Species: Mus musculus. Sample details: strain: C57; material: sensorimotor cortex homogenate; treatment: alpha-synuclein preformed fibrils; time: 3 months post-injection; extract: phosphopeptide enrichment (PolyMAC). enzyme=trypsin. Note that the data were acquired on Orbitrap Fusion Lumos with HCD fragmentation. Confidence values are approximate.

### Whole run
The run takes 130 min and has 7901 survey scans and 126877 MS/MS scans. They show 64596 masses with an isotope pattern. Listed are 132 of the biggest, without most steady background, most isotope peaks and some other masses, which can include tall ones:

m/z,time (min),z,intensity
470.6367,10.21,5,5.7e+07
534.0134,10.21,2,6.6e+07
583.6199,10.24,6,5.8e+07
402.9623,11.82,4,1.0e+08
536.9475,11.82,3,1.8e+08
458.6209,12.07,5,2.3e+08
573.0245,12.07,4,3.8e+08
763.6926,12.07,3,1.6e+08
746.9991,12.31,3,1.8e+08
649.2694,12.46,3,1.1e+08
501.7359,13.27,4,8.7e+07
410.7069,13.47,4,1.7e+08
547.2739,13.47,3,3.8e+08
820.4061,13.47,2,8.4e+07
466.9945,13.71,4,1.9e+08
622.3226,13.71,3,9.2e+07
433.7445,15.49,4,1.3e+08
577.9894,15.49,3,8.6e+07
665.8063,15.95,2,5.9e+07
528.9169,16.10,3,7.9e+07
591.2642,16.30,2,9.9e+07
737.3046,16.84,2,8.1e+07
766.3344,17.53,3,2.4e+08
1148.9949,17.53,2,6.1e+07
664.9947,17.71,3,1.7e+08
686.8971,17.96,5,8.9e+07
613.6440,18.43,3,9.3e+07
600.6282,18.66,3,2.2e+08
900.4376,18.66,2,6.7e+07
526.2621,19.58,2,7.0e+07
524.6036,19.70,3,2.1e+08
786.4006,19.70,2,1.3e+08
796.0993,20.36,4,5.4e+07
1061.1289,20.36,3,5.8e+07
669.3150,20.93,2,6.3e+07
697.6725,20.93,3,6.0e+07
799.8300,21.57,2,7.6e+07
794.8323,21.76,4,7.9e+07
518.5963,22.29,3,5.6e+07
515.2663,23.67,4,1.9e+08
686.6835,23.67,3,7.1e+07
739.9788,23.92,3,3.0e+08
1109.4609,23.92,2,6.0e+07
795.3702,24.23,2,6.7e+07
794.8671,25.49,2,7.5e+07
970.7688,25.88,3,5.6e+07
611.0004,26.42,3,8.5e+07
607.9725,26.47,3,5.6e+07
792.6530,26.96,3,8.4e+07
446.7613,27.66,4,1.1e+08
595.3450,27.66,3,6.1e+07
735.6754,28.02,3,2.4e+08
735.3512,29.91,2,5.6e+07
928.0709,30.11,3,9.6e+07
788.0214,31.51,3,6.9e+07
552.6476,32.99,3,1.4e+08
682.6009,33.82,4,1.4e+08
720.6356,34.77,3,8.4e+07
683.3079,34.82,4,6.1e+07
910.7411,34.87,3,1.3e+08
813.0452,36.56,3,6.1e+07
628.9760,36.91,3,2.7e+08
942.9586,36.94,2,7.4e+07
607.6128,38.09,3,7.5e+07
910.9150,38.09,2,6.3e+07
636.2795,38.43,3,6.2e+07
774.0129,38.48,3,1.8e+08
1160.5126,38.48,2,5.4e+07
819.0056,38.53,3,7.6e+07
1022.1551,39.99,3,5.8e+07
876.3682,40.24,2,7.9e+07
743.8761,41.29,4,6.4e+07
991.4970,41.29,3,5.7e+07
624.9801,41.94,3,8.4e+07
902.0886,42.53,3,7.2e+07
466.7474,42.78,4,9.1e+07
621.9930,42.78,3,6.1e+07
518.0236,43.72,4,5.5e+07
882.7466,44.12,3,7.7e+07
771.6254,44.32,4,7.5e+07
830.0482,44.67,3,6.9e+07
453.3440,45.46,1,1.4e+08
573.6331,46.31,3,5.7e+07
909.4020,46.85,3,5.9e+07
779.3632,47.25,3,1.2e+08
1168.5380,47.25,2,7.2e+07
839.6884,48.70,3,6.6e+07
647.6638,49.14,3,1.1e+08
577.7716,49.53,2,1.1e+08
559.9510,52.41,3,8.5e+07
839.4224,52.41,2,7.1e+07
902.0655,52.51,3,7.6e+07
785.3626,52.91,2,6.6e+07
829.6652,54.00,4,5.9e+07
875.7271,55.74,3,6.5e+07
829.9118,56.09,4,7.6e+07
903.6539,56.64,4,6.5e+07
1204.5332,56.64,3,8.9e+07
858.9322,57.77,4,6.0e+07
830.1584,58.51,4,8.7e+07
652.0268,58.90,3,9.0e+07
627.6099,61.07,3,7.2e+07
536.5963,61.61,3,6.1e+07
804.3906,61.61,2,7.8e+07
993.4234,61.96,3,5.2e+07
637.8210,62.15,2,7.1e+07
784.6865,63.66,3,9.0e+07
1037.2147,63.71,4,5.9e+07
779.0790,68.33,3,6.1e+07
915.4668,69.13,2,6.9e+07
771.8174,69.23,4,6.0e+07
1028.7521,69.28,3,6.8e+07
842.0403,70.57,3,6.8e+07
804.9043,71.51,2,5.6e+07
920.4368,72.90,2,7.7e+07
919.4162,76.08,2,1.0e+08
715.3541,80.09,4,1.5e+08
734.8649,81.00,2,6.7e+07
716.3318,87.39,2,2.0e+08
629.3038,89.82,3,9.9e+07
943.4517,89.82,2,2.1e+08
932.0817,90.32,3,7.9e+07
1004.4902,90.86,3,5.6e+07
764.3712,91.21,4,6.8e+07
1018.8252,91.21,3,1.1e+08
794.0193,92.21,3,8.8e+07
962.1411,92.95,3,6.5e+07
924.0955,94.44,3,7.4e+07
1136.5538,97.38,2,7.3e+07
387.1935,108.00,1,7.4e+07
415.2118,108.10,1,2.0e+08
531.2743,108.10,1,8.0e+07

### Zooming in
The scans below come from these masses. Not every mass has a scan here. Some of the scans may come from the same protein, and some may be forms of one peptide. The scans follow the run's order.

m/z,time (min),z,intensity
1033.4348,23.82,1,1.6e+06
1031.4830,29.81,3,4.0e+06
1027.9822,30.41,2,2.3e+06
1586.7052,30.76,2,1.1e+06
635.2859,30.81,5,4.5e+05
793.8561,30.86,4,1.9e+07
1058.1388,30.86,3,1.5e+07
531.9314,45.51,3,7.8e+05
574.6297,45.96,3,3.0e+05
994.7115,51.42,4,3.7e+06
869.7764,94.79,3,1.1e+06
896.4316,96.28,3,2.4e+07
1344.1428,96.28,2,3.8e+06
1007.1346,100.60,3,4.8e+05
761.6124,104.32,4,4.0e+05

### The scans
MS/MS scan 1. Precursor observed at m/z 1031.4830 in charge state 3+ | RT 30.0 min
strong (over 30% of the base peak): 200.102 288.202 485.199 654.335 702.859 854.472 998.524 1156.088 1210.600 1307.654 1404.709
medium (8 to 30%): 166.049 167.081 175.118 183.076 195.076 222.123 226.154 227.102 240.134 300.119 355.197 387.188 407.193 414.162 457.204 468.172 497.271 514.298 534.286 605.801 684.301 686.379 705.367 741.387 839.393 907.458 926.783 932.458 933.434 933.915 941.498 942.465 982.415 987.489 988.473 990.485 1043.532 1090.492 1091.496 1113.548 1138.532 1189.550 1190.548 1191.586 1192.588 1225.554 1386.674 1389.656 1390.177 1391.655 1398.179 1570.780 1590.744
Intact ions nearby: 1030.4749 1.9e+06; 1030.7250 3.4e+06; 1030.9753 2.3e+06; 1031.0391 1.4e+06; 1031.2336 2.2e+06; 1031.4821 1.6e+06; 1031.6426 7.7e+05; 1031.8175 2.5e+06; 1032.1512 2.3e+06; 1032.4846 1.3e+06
Peak labels: {"998.524": "y10+", "654.335": "y13++", "702.859": "y14++", "1307.654": "y13+", "1210.600": "y12+", "854.472": "y8+", "1404.709": "y14+", "288.202": "y2+", "485.199": "internal PSDNA", "200.102": "b2+", "1156.088": "y23-H3PO4++", "514.298": "y4+", "183.076": "b2-NH3+", "933.434": "y18-H2O++", "1570.780": "y16-H3PO4+", "240.134": "internal PAA", "1113.548": "y11+", "300.119": "internal PSD", "414.162": "internal PSDN", "1192.588": "y12-H2O+", "175.118": "y1+", "1590.744": "b16-H3PO4+", "1398.179": "y28-H3PO4++", "1190.548": "b25-H3PO4++", "355.197": "internal PEK", "497.271": "y4-NH3+", "1389.656": "y27-H2O++", "941.498": "y9+", "407.193": "internal PPPD", "684.301": "b7+", "1191.586": "y24-H3PO4++", "605.801": "y12++", "227.102": "internal PE", "686.379": "y6+"}
Interpretation: AQPSDNAPEKGNKSPS(ph)PPPDGSPAATPEIR
How sure: 55%
Alternatives: AQPSDNAPEKGNKS(ph)PSPPPDGSPAATPEIR 45%
The fragments leave the site open.
Source protein: Myc box-dependent-interacting protein 1 (Bin1, O08539)

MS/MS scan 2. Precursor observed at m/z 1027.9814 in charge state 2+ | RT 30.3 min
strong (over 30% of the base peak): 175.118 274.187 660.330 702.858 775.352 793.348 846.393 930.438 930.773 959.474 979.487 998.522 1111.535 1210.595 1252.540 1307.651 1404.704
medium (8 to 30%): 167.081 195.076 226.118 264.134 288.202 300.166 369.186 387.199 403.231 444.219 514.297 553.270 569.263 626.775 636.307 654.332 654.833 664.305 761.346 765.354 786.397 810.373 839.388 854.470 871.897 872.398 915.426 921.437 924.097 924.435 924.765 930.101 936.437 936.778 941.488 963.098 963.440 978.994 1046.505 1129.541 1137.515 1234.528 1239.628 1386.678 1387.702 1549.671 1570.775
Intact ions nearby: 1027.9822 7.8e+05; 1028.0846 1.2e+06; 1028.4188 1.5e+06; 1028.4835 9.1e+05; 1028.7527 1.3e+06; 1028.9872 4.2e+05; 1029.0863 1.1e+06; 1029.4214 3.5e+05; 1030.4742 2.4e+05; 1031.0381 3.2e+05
Peak labels: {"998.522": "y10+", "1404.704": "y14+", "1307.651": "y13+", "979.487": "prec-H3PO4++ M+1", "175.118": "y1+", "702.858": "y14++", "1210.595": "y12+", "854.470": "y8+", "654.833": "y13++ M+1", "654.332": "y13++", "1570.775": "y16-H3PO4+", "514.297": "y4+", "387.199": "b4+", "978.994": "prec-H3PO4++", "369.186": "b4-H2O+", "288.202": "y2+", "553.270": "b6-H3PO4+", "636.307": "b14-H3PO4++", "300.166": "b3+"}
Interpretation: GNKSPS(ph)PPPDGSPAATPEIR
How sure: 85%
Alternatives: GNKS(ph)PSPPPDGSPAATPEIR 10%
The fragments leave the site open.
Source protein: Myc box-dependent-interacting protein 1 (Bin1, O08539)

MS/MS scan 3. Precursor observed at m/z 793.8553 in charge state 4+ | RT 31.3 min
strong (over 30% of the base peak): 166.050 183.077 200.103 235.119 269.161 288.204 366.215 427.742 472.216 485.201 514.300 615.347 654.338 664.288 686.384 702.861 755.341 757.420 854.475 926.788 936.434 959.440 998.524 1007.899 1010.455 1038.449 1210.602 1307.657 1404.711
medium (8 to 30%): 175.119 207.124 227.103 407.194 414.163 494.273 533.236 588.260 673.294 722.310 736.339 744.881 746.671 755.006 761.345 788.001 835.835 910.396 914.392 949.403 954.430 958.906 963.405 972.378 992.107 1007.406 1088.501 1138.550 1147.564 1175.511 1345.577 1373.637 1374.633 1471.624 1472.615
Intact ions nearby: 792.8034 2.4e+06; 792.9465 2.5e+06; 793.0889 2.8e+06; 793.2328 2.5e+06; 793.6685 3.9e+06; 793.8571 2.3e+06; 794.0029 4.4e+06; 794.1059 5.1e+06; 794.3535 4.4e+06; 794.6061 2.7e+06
Relative to scan 2, the neutral mass is about 1117.44 Da heavier. Recurring here: scan 2's y4+, y8+, y10+, y12+, y13+, y13++, y14+ and y14++.
Peak labels: {"854.475": "y8+", "702.861": "y14++", "200.103": "b2+", "183.077": "b2-NH3+", "514.300": "y4+", "654.338": "y13++", "686.384": "y6+", "998.524": "y10+", "757.420": "y7+", "1210.602": "y12+", "755.341": "y21+++ M+1", "288.204": "y2+", "427.742": "y8++", "269.161": "a3+", "1404.711": "y14+", "615.347": "y5+", "485.201": "internal PSDNA", "1307.657": "y13+", "910.396": "b9+", "175.119": "y1+", "755.006": "y21+++", "414.163": "internal PSDN", "227.103": "internal PE", "407.194": "internal PPPD"}
Interpretation: AQPSDNAPEKGNKS(ph)PS(ph)PPPDGSPAATPEIR
How sure: 85%
Alternatives: AQPS(ph)DNAPEKGNKS(ph)PSPPPDGSPAATPEIR 5%
The fragments leave the site open.
Source protein: Myc box-dependent-interacting protein 1 (Bin1, O08539)

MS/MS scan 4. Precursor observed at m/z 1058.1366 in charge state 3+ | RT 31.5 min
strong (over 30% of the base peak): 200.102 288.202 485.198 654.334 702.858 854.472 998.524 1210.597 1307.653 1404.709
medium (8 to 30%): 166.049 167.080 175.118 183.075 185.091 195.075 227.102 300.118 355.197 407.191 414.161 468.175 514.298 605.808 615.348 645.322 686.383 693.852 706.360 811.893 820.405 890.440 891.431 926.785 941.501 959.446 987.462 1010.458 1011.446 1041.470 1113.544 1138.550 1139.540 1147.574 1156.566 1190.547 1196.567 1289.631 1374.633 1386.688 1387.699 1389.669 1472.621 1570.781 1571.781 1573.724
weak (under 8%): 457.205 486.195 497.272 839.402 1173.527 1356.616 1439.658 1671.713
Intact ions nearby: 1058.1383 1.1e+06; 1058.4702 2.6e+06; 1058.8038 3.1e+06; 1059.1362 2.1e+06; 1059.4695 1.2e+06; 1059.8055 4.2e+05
The same neutral mass as scan 3, at another charge and at about the same time. Recurring here: that scan's y6+, y8+, y10+, y12+, y13+, y13++, y14+ and y14++.
Peak labels: {"998.524": "y10+", "654.334": "y13++", "702.858": "y14++", "854.472": "y8+", "1404.709": "y14+", "1210.597": "y12+", "1307.653": "y13+", "288.202": "y2+", "485.198": "internal PSDNA", "200.102": "b2+", "514.298": "y4+", "183.075": "b2-NH3+", "1571.781": "y16-H3PO4+ M+1", "300.118": "internal PSD", "1570.781": "y16-H3PO4+", "1113.544": "y11+", "167.080": "internal PS-H2O", "605.808": "y12++", "414.161": "internal PSDN", "175.118": "y1+", "355.197": "internal PEK", "693.852": "y14-H2O++", "407.191": "internal PPPD", "615.348": "y5+", "941.501": "y9+", "686.383": "y6+", "1289.631": "y13-H2O+", "227.102": "internal PE", "1387.699": "y14-NH3+", "185.091": "internal PS", "645.322": "y13-H2O++", "1386.688": "y14-H2O+", "497.272": "y4-NH3+"}
Interpretation: AQPSDNAPEKGNKS(ph)PS(ph)PPPDGSPAATPEIR
How sure: 60%
Alternatives: AQPS(ph)DNAPEKGNKSPS(ph)PPPDGSPAATPEIR 15%; AQPS(ph)DNAPEKGNKS(ph)PSPPPDGSPAATPEIR 10%
The fragments leave the site open.
Source protein: Myc box-dependent-interacting protein 1 (Bin1, O08539)

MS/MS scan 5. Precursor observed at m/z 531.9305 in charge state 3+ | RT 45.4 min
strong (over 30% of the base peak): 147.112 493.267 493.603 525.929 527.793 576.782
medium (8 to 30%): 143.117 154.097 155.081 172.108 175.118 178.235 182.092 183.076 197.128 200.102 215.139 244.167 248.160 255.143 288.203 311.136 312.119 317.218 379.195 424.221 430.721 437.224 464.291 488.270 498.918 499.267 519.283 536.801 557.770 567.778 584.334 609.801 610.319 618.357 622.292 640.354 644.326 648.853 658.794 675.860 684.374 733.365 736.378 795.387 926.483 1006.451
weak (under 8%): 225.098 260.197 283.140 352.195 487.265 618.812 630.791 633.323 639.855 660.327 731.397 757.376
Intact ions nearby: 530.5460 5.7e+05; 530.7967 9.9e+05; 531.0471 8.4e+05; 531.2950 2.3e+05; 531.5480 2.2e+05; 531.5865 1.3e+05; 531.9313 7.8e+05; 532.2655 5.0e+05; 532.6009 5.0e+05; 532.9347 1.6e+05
Peak labels: {"527.793": "y10-H3PO4++", "576.782": "y10++", "525.929": "prec-H2O+++", "147.112": "y1+", "618.357": "y6+", "499.267": "prec-H3PO4+++", "312.119": "b3-NH3+", "155.081": "internal PG", "183.076": "b2-NH3+", "584.334": "y11-H3PO4++", "648.853": "y12-H3PO4++", "182.092": "b2-H2O+", "317.218": "y3+", "311.136": "b3-H2O+", "567.778": "y10-H2O++", "424.221": "b4-H2O+", "658.794": "b12-H2O++", "733.365": "y13++", "464.291": "y4+", "172.108": "a2+", "200.102": "b2+", "684.374": "y13-H3PO4++", "633.323": "y11++", "618.812": "b12-H3PO4++", "260.197": "y2+"}
Interpretation: QAELPNRS(ph)PGFGIK
How sure: 99%
Source protein: Pre-mRNA-processing factor 40 homolog B (Prpf40b, Q80W14)

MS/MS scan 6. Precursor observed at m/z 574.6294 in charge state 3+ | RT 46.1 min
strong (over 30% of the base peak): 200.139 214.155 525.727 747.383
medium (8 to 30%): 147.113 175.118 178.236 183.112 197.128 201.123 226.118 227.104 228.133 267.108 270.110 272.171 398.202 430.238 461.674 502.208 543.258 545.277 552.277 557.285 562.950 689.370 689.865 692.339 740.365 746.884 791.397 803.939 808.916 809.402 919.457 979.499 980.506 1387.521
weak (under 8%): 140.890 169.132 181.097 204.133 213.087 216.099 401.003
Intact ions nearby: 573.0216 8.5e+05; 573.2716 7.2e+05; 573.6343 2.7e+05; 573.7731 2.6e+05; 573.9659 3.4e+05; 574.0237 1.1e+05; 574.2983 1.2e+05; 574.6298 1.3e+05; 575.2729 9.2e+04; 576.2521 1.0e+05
Peak labels: {"214.155": "a2+", "740.365": "y13++", "175.118": "y1+", "692.339": "y6+", "430.238": "y4+", "919.457": "y8+", "272.171": "y2+", "545.277": "y5+", "791.397": "y7+", "270.110": "internal PGD", "398.202": "internal PGDK"}
Interpretation: QIPGDKYQVFDSAPR isolated at M+1
How sure: 98%
Source protein: Ephexin-1 (Ngef, Q8CHT1)

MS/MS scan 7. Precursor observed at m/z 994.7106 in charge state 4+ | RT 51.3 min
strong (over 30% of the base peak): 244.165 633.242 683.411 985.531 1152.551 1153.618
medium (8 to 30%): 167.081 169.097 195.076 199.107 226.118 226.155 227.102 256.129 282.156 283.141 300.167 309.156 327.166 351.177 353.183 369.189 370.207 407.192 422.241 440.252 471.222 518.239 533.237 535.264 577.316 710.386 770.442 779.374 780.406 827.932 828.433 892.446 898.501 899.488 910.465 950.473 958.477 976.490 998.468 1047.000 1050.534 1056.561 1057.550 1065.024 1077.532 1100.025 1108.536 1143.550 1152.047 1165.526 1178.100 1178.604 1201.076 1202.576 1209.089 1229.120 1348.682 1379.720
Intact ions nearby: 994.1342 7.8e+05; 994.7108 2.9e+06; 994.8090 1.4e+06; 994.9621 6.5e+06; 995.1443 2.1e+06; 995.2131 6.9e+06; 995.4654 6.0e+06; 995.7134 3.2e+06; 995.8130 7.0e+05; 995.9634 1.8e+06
Peak labels: {"244.165": "y2+", "1153.618": "y13+", "985.531": "y11+", "683.411": "y7+", "633.242": "b6-H2O+", "369.189": "b4-H3PO4+", "1178.604": "y23++ M+1", "577.316": "y13++", "226.118": "internal PGA", "226.155": "y2-H2O+", "770.442": "y8+", "898.501": "y10+", "1056.561": "y12+", "1379.720": "y15+", "283.141": "b3-NH3+", "407.192": "internal PPPD", "300.167": "b3+", "282.156": "b3-H2O+", "327.166": "internal SPAA", "471.222": "internal PASGAS", "1178.100": "y23++", "710.386": "internal PEIRVN(deam)", "440.252": "internal PGATI", "256.129": "internal SPA"}
Interpretation: GNKS(ph)PSPPPDGSPAAT(ph)PEIRVN(deam)HEPEPASGASPGATIPK
How sure: 35%
Alternatives: GNKS(ph)PS(ph)PPPDGSPAATPEIRVNHEPEPASGASPGATIPK isolated at M+1 35%; GNKS(ph)PSPPPDGS(ph)PAATPEIRVNHEPEPASGASPGATIPK isolated at M+1 10%; GNKS(ph)PSPPPDGSPAAT(ph)PEIRVNHEPEPASGASPGATIPK isolated at M+1 5%
Source protein: Myc box-dependent-interacting protein 1 (Bin1, O08539)

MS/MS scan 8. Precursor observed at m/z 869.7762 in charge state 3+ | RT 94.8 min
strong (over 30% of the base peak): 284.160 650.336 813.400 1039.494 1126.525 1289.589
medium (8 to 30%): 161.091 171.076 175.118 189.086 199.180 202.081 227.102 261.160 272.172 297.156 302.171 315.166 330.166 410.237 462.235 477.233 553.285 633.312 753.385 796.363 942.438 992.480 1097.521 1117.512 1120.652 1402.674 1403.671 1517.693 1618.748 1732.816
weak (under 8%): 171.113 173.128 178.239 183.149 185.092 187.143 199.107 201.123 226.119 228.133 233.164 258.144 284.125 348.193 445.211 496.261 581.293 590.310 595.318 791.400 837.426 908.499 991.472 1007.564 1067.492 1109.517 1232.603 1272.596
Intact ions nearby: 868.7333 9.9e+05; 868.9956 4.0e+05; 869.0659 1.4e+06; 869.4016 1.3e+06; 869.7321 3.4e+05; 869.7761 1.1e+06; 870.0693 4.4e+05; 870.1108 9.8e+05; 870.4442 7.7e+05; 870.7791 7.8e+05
Peak labels: {"1039.494": "y9+", "650.336": "y6+", "1126.525": "y10+", "284.160": "b3-H2O+", "1289.589": "y11+", "813.400": "y7+", "315.166": "internal INS", "1618.748": "y14+", "227.102": "internal PE", "302.171": "b3+", "553.285": "y5+", "1517.693": "y13+", "1403.671": "y12+ M+1", "330.166": "internal LTD", "189.086": "b2+", "175.118": "y1+", "1402.674": "y12+", "171.076": "b2-H2O+", "633.312": "y6-NH3+", "297.156": "internal INS-H2O", "161.091": "a2+", "462.235": "internal NSLF", "477.233": "internal FLTD", "261.160": "internal LF", "202.081": "internal NS", "942.438": "y8+", "228.133": "internal IN", "201.123": "internal SL", "233.164": "internal LF-CO", "348.193": "internal SLF", "199.107": "internal PE-CO", "496.261": "y4+", "173.128": "internal SL-CO", "185.092": "internal SP"}
Interpretation: STLINSLFLTDLYSPEYPGPSHR
How sure: 99%
Source protein: Septin-7 (Septin7, O55131)

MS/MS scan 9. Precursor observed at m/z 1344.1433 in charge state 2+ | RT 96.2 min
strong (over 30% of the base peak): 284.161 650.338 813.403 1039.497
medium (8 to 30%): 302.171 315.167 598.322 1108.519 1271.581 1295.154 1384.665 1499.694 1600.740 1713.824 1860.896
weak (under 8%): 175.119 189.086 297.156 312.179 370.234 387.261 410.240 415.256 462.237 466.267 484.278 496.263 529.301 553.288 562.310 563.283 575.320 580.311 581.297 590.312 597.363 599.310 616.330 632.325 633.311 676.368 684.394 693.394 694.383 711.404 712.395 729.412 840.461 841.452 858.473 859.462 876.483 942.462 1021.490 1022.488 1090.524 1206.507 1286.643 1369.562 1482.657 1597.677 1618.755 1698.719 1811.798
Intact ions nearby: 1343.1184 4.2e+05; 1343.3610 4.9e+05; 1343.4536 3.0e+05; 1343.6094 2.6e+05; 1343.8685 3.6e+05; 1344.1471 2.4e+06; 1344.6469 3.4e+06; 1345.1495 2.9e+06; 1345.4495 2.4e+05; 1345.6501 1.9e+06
Relative to scan 8, the neutral mass is about 79.97 Da heavier. Shared peaks include that scan's b2+, b3+, y1+, y4+, y5+, y6+, y7+ and y9+. Shifted by that mass: that scan's y10+ to 1206.507, y11+ to 1369.562, y12+ to 1482.657, y13+ to 1597.677, y14+ to 1698.719.
Peak labels: {"650.338": "y6+", "1039.497": "y9+", "813.403": "y7+", "284.161": "b3-H2O+", "1600.740": "y14-H3PO4+", "1271.581": "y11-H3PO4+", "1384.665": "y12-H3PO4+", "1499.694": "y13-H3PO4+", "1713.824": "y15-H3PO4+", "1108.519": "y10-H3PO4+", "1860.896": "y16-H3PO4+", "302.171": "b3+", "1295.154": "prec-H3PO4++", "598.322": "b6-H2O+", "315.167": "internal INS", "175.119": "y1+", "415.256": "b4+", "496.263": "y4+", "553.288": "y5+", "633.311": "y6-NH3+", "616.330": "b6+", "858.473": "b8-H2O+", "1482.657": "y12+", "711.404": "b7-H2O+", "1698.719": "y14+", "859.462": "b8-NH3+", "599.310": "b6-NH3+", "297.156": "internal INS-H2O", "312.179": "y2+", "529.301": "b5+", "729.412": "b7+", "632.325": "y6-H2O+", "876.483": "b8+", "712.395": "b7-NH3+", "1022.488": "y9-H2O+ M+1", "462.237": "internal NSLF", "1206.507": "y10+", "387.261": "a4+", "1811.798": "y15+", "1597.677": "y13+", "1369.562": "y11+", "1021.490": "y9-H2O+", "189.086": "b2+"}
Interpretation: STLINSLFLTDLYS(ph)PEYPGPSHR
How sure: 99%
Source protein: Septin-7 (Septin7, O55131)

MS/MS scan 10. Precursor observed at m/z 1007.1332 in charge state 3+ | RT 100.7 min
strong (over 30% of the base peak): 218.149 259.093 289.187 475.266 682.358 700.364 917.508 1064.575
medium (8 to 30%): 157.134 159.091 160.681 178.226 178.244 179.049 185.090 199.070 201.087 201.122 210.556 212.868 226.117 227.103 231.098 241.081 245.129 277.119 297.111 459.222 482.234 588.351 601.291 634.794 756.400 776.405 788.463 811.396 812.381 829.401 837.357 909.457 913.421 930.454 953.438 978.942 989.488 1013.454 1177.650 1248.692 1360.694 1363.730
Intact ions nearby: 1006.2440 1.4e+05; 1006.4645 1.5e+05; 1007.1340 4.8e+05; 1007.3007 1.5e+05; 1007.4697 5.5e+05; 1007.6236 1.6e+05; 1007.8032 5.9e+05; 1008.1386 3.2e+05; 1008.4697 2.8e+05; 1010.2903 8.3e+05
Peak labels: {"1064.575": "y9+", "475.266": "y4+", "917.508": "y8+", "289.187": "y3+", "218.149": "y2+", "259.093": "internal EE", "682.358": "b8-H2O+", "700.364": "b8+", "788.463": "y7+", "588.351": "y5+", "829.401": "b9+", "1177.650": "y10+", "1248.692": "y11+", "231.098": "internal ET", "601.291": "b7+", "241.081": "internal EE-H2O", "201.122": "y2-NH3+", "812.381": "b9-NH3+", "930.454": "b10+", "1360.694": "y12-NH3+", "482.234": "b6-H2O+", "913.421": "b10-NH3+", "201.087": "internal EA", "811.396": "b9-H2O+", "277.119": "internal FE", "159.091": "Imm-W"}
Interpretation: VGAGSQTVETGS(ph)ETEEEAIFESLIWAAK
How sure: 45%
Alternatives: VGAGSQTVETGSET(ph)EEEAIFESLIWAAK 45%
The fragments leave the site open.
Source protein: G-protein coupled receptor-associated sorting protein 1 (Gprasp1, Q5U4C1)

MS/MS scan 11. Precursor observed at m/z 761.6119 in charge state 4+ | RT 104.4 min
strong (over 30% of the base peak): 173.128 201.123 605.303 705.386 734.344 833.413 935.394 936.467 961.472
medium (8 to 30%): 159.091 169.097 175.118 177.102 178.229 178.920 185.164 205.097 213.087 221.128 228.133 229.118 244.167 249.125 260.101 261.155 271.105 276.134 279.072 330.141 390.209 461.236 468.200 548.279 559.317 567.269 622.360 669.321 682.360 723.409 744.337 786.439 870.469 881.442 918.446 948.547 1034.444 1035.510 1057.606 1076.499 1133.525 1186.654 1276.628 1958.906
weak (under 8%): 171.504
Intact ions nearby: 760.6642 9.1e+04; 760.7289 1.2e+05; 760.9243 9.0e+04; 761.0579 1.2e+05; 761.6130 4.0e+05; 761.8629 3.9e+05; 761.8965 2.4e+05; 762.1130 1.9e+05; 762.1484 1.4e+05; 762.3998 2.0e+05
Peak labels: {"734.344": "y8+", "605.303": "y7+", "173.128": "internal SL-CO", "833.413": "y9+", "961.472": "y11+", "201.123": "internal SL", "935.394": "b9+", "1076.499": "y12+", "390.209": "y4+", "1133.525": "b11+", "669.321": "b7-H3PO4+", "548.279": "y6+", "175.118": "y1+", "229.118": "internal VE", "1276.628": "y14+", "221.128": "internal TF-CO", "228.133": "internal GAV", "249.125": "internal TF", "169.097": "internal PA"}
Interpretation: S(ph)PSQSSLPAVVVETFSATVN(deam)GAVEGSAGTGR
How sure: 90%
Source protein: a variant or close relative of Myc box-dependent-interacting protein 1 (Bin1, O08539)

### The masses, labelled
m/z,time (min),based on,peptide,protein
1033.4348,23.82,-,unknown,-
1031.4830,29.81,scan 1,AQPSDNAPEKGNKSPS(ph)PPPDGSPAATPEIR (site uncertain),Bin1
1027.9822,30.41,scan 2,GNKSPS(ph)PPPDGSPAATPEIR (site uncertain),Bin1
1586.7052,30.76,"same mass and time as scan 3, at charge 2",AQPSDNAPEKGNKS(ph)PS(ph)PPPDGSPAATPEIR (site uncertain),Bin1
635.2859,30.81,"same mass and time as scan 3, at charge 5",AQPSDNAPEKGNKS(ph)PS(ph)PPPDGSPAATPEIR (site uncertain),Bin1
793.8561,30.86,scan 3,AQPSDNAPEKGNKS(ph)PS(ph)PPPDGSPAATPEIR (site uncertain),Bin1
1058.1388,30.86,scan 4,AQPSDNAPEKGNKS(ph)PS(ph)PPPDGSPAATPEIR (site uncertain),Bin1
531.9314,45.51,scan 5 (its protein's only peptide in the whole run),QAELPNRS(ph)PGFGIK,Prpf40b (rests on one peptide)
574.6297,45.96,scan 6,QIPGDKYQVFDSAPR isolated at M+1,Ngef
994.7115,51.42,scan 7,GNKS(ph)PSPPPDGSPAAT(ph)PEIRVN(deam)HEPEPASGASPGATIPK (modification uncertain),Bin1
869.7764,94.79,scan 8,STLINSLFLTDLYSPEYPGPSHR,Septin7
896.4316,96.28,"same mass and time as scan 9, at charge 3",STLINSLFLTDLYS(ph)PEYPGPSHR,Septin7
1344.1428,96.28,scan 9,STLINSLFLTDLYS(ph)PEYPGPSHR,Septin7
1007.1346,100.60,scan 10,VGAGSQTVETGS(ph)ETEEEAIFESLIWAAK (site uncertain),Gprasp1
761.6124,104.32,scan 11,S(ph)PSQSSLPAVVVETFSATVN(deam)GAVEGSAGTGR,a variant or close relative of Bin1

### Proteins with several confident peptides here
- Scans 1, 2, 3, 4, 7 and 11: 4 peptides of Myc box-dependent-interacting protein 1 (Bin1, O08539) or of its close relatives.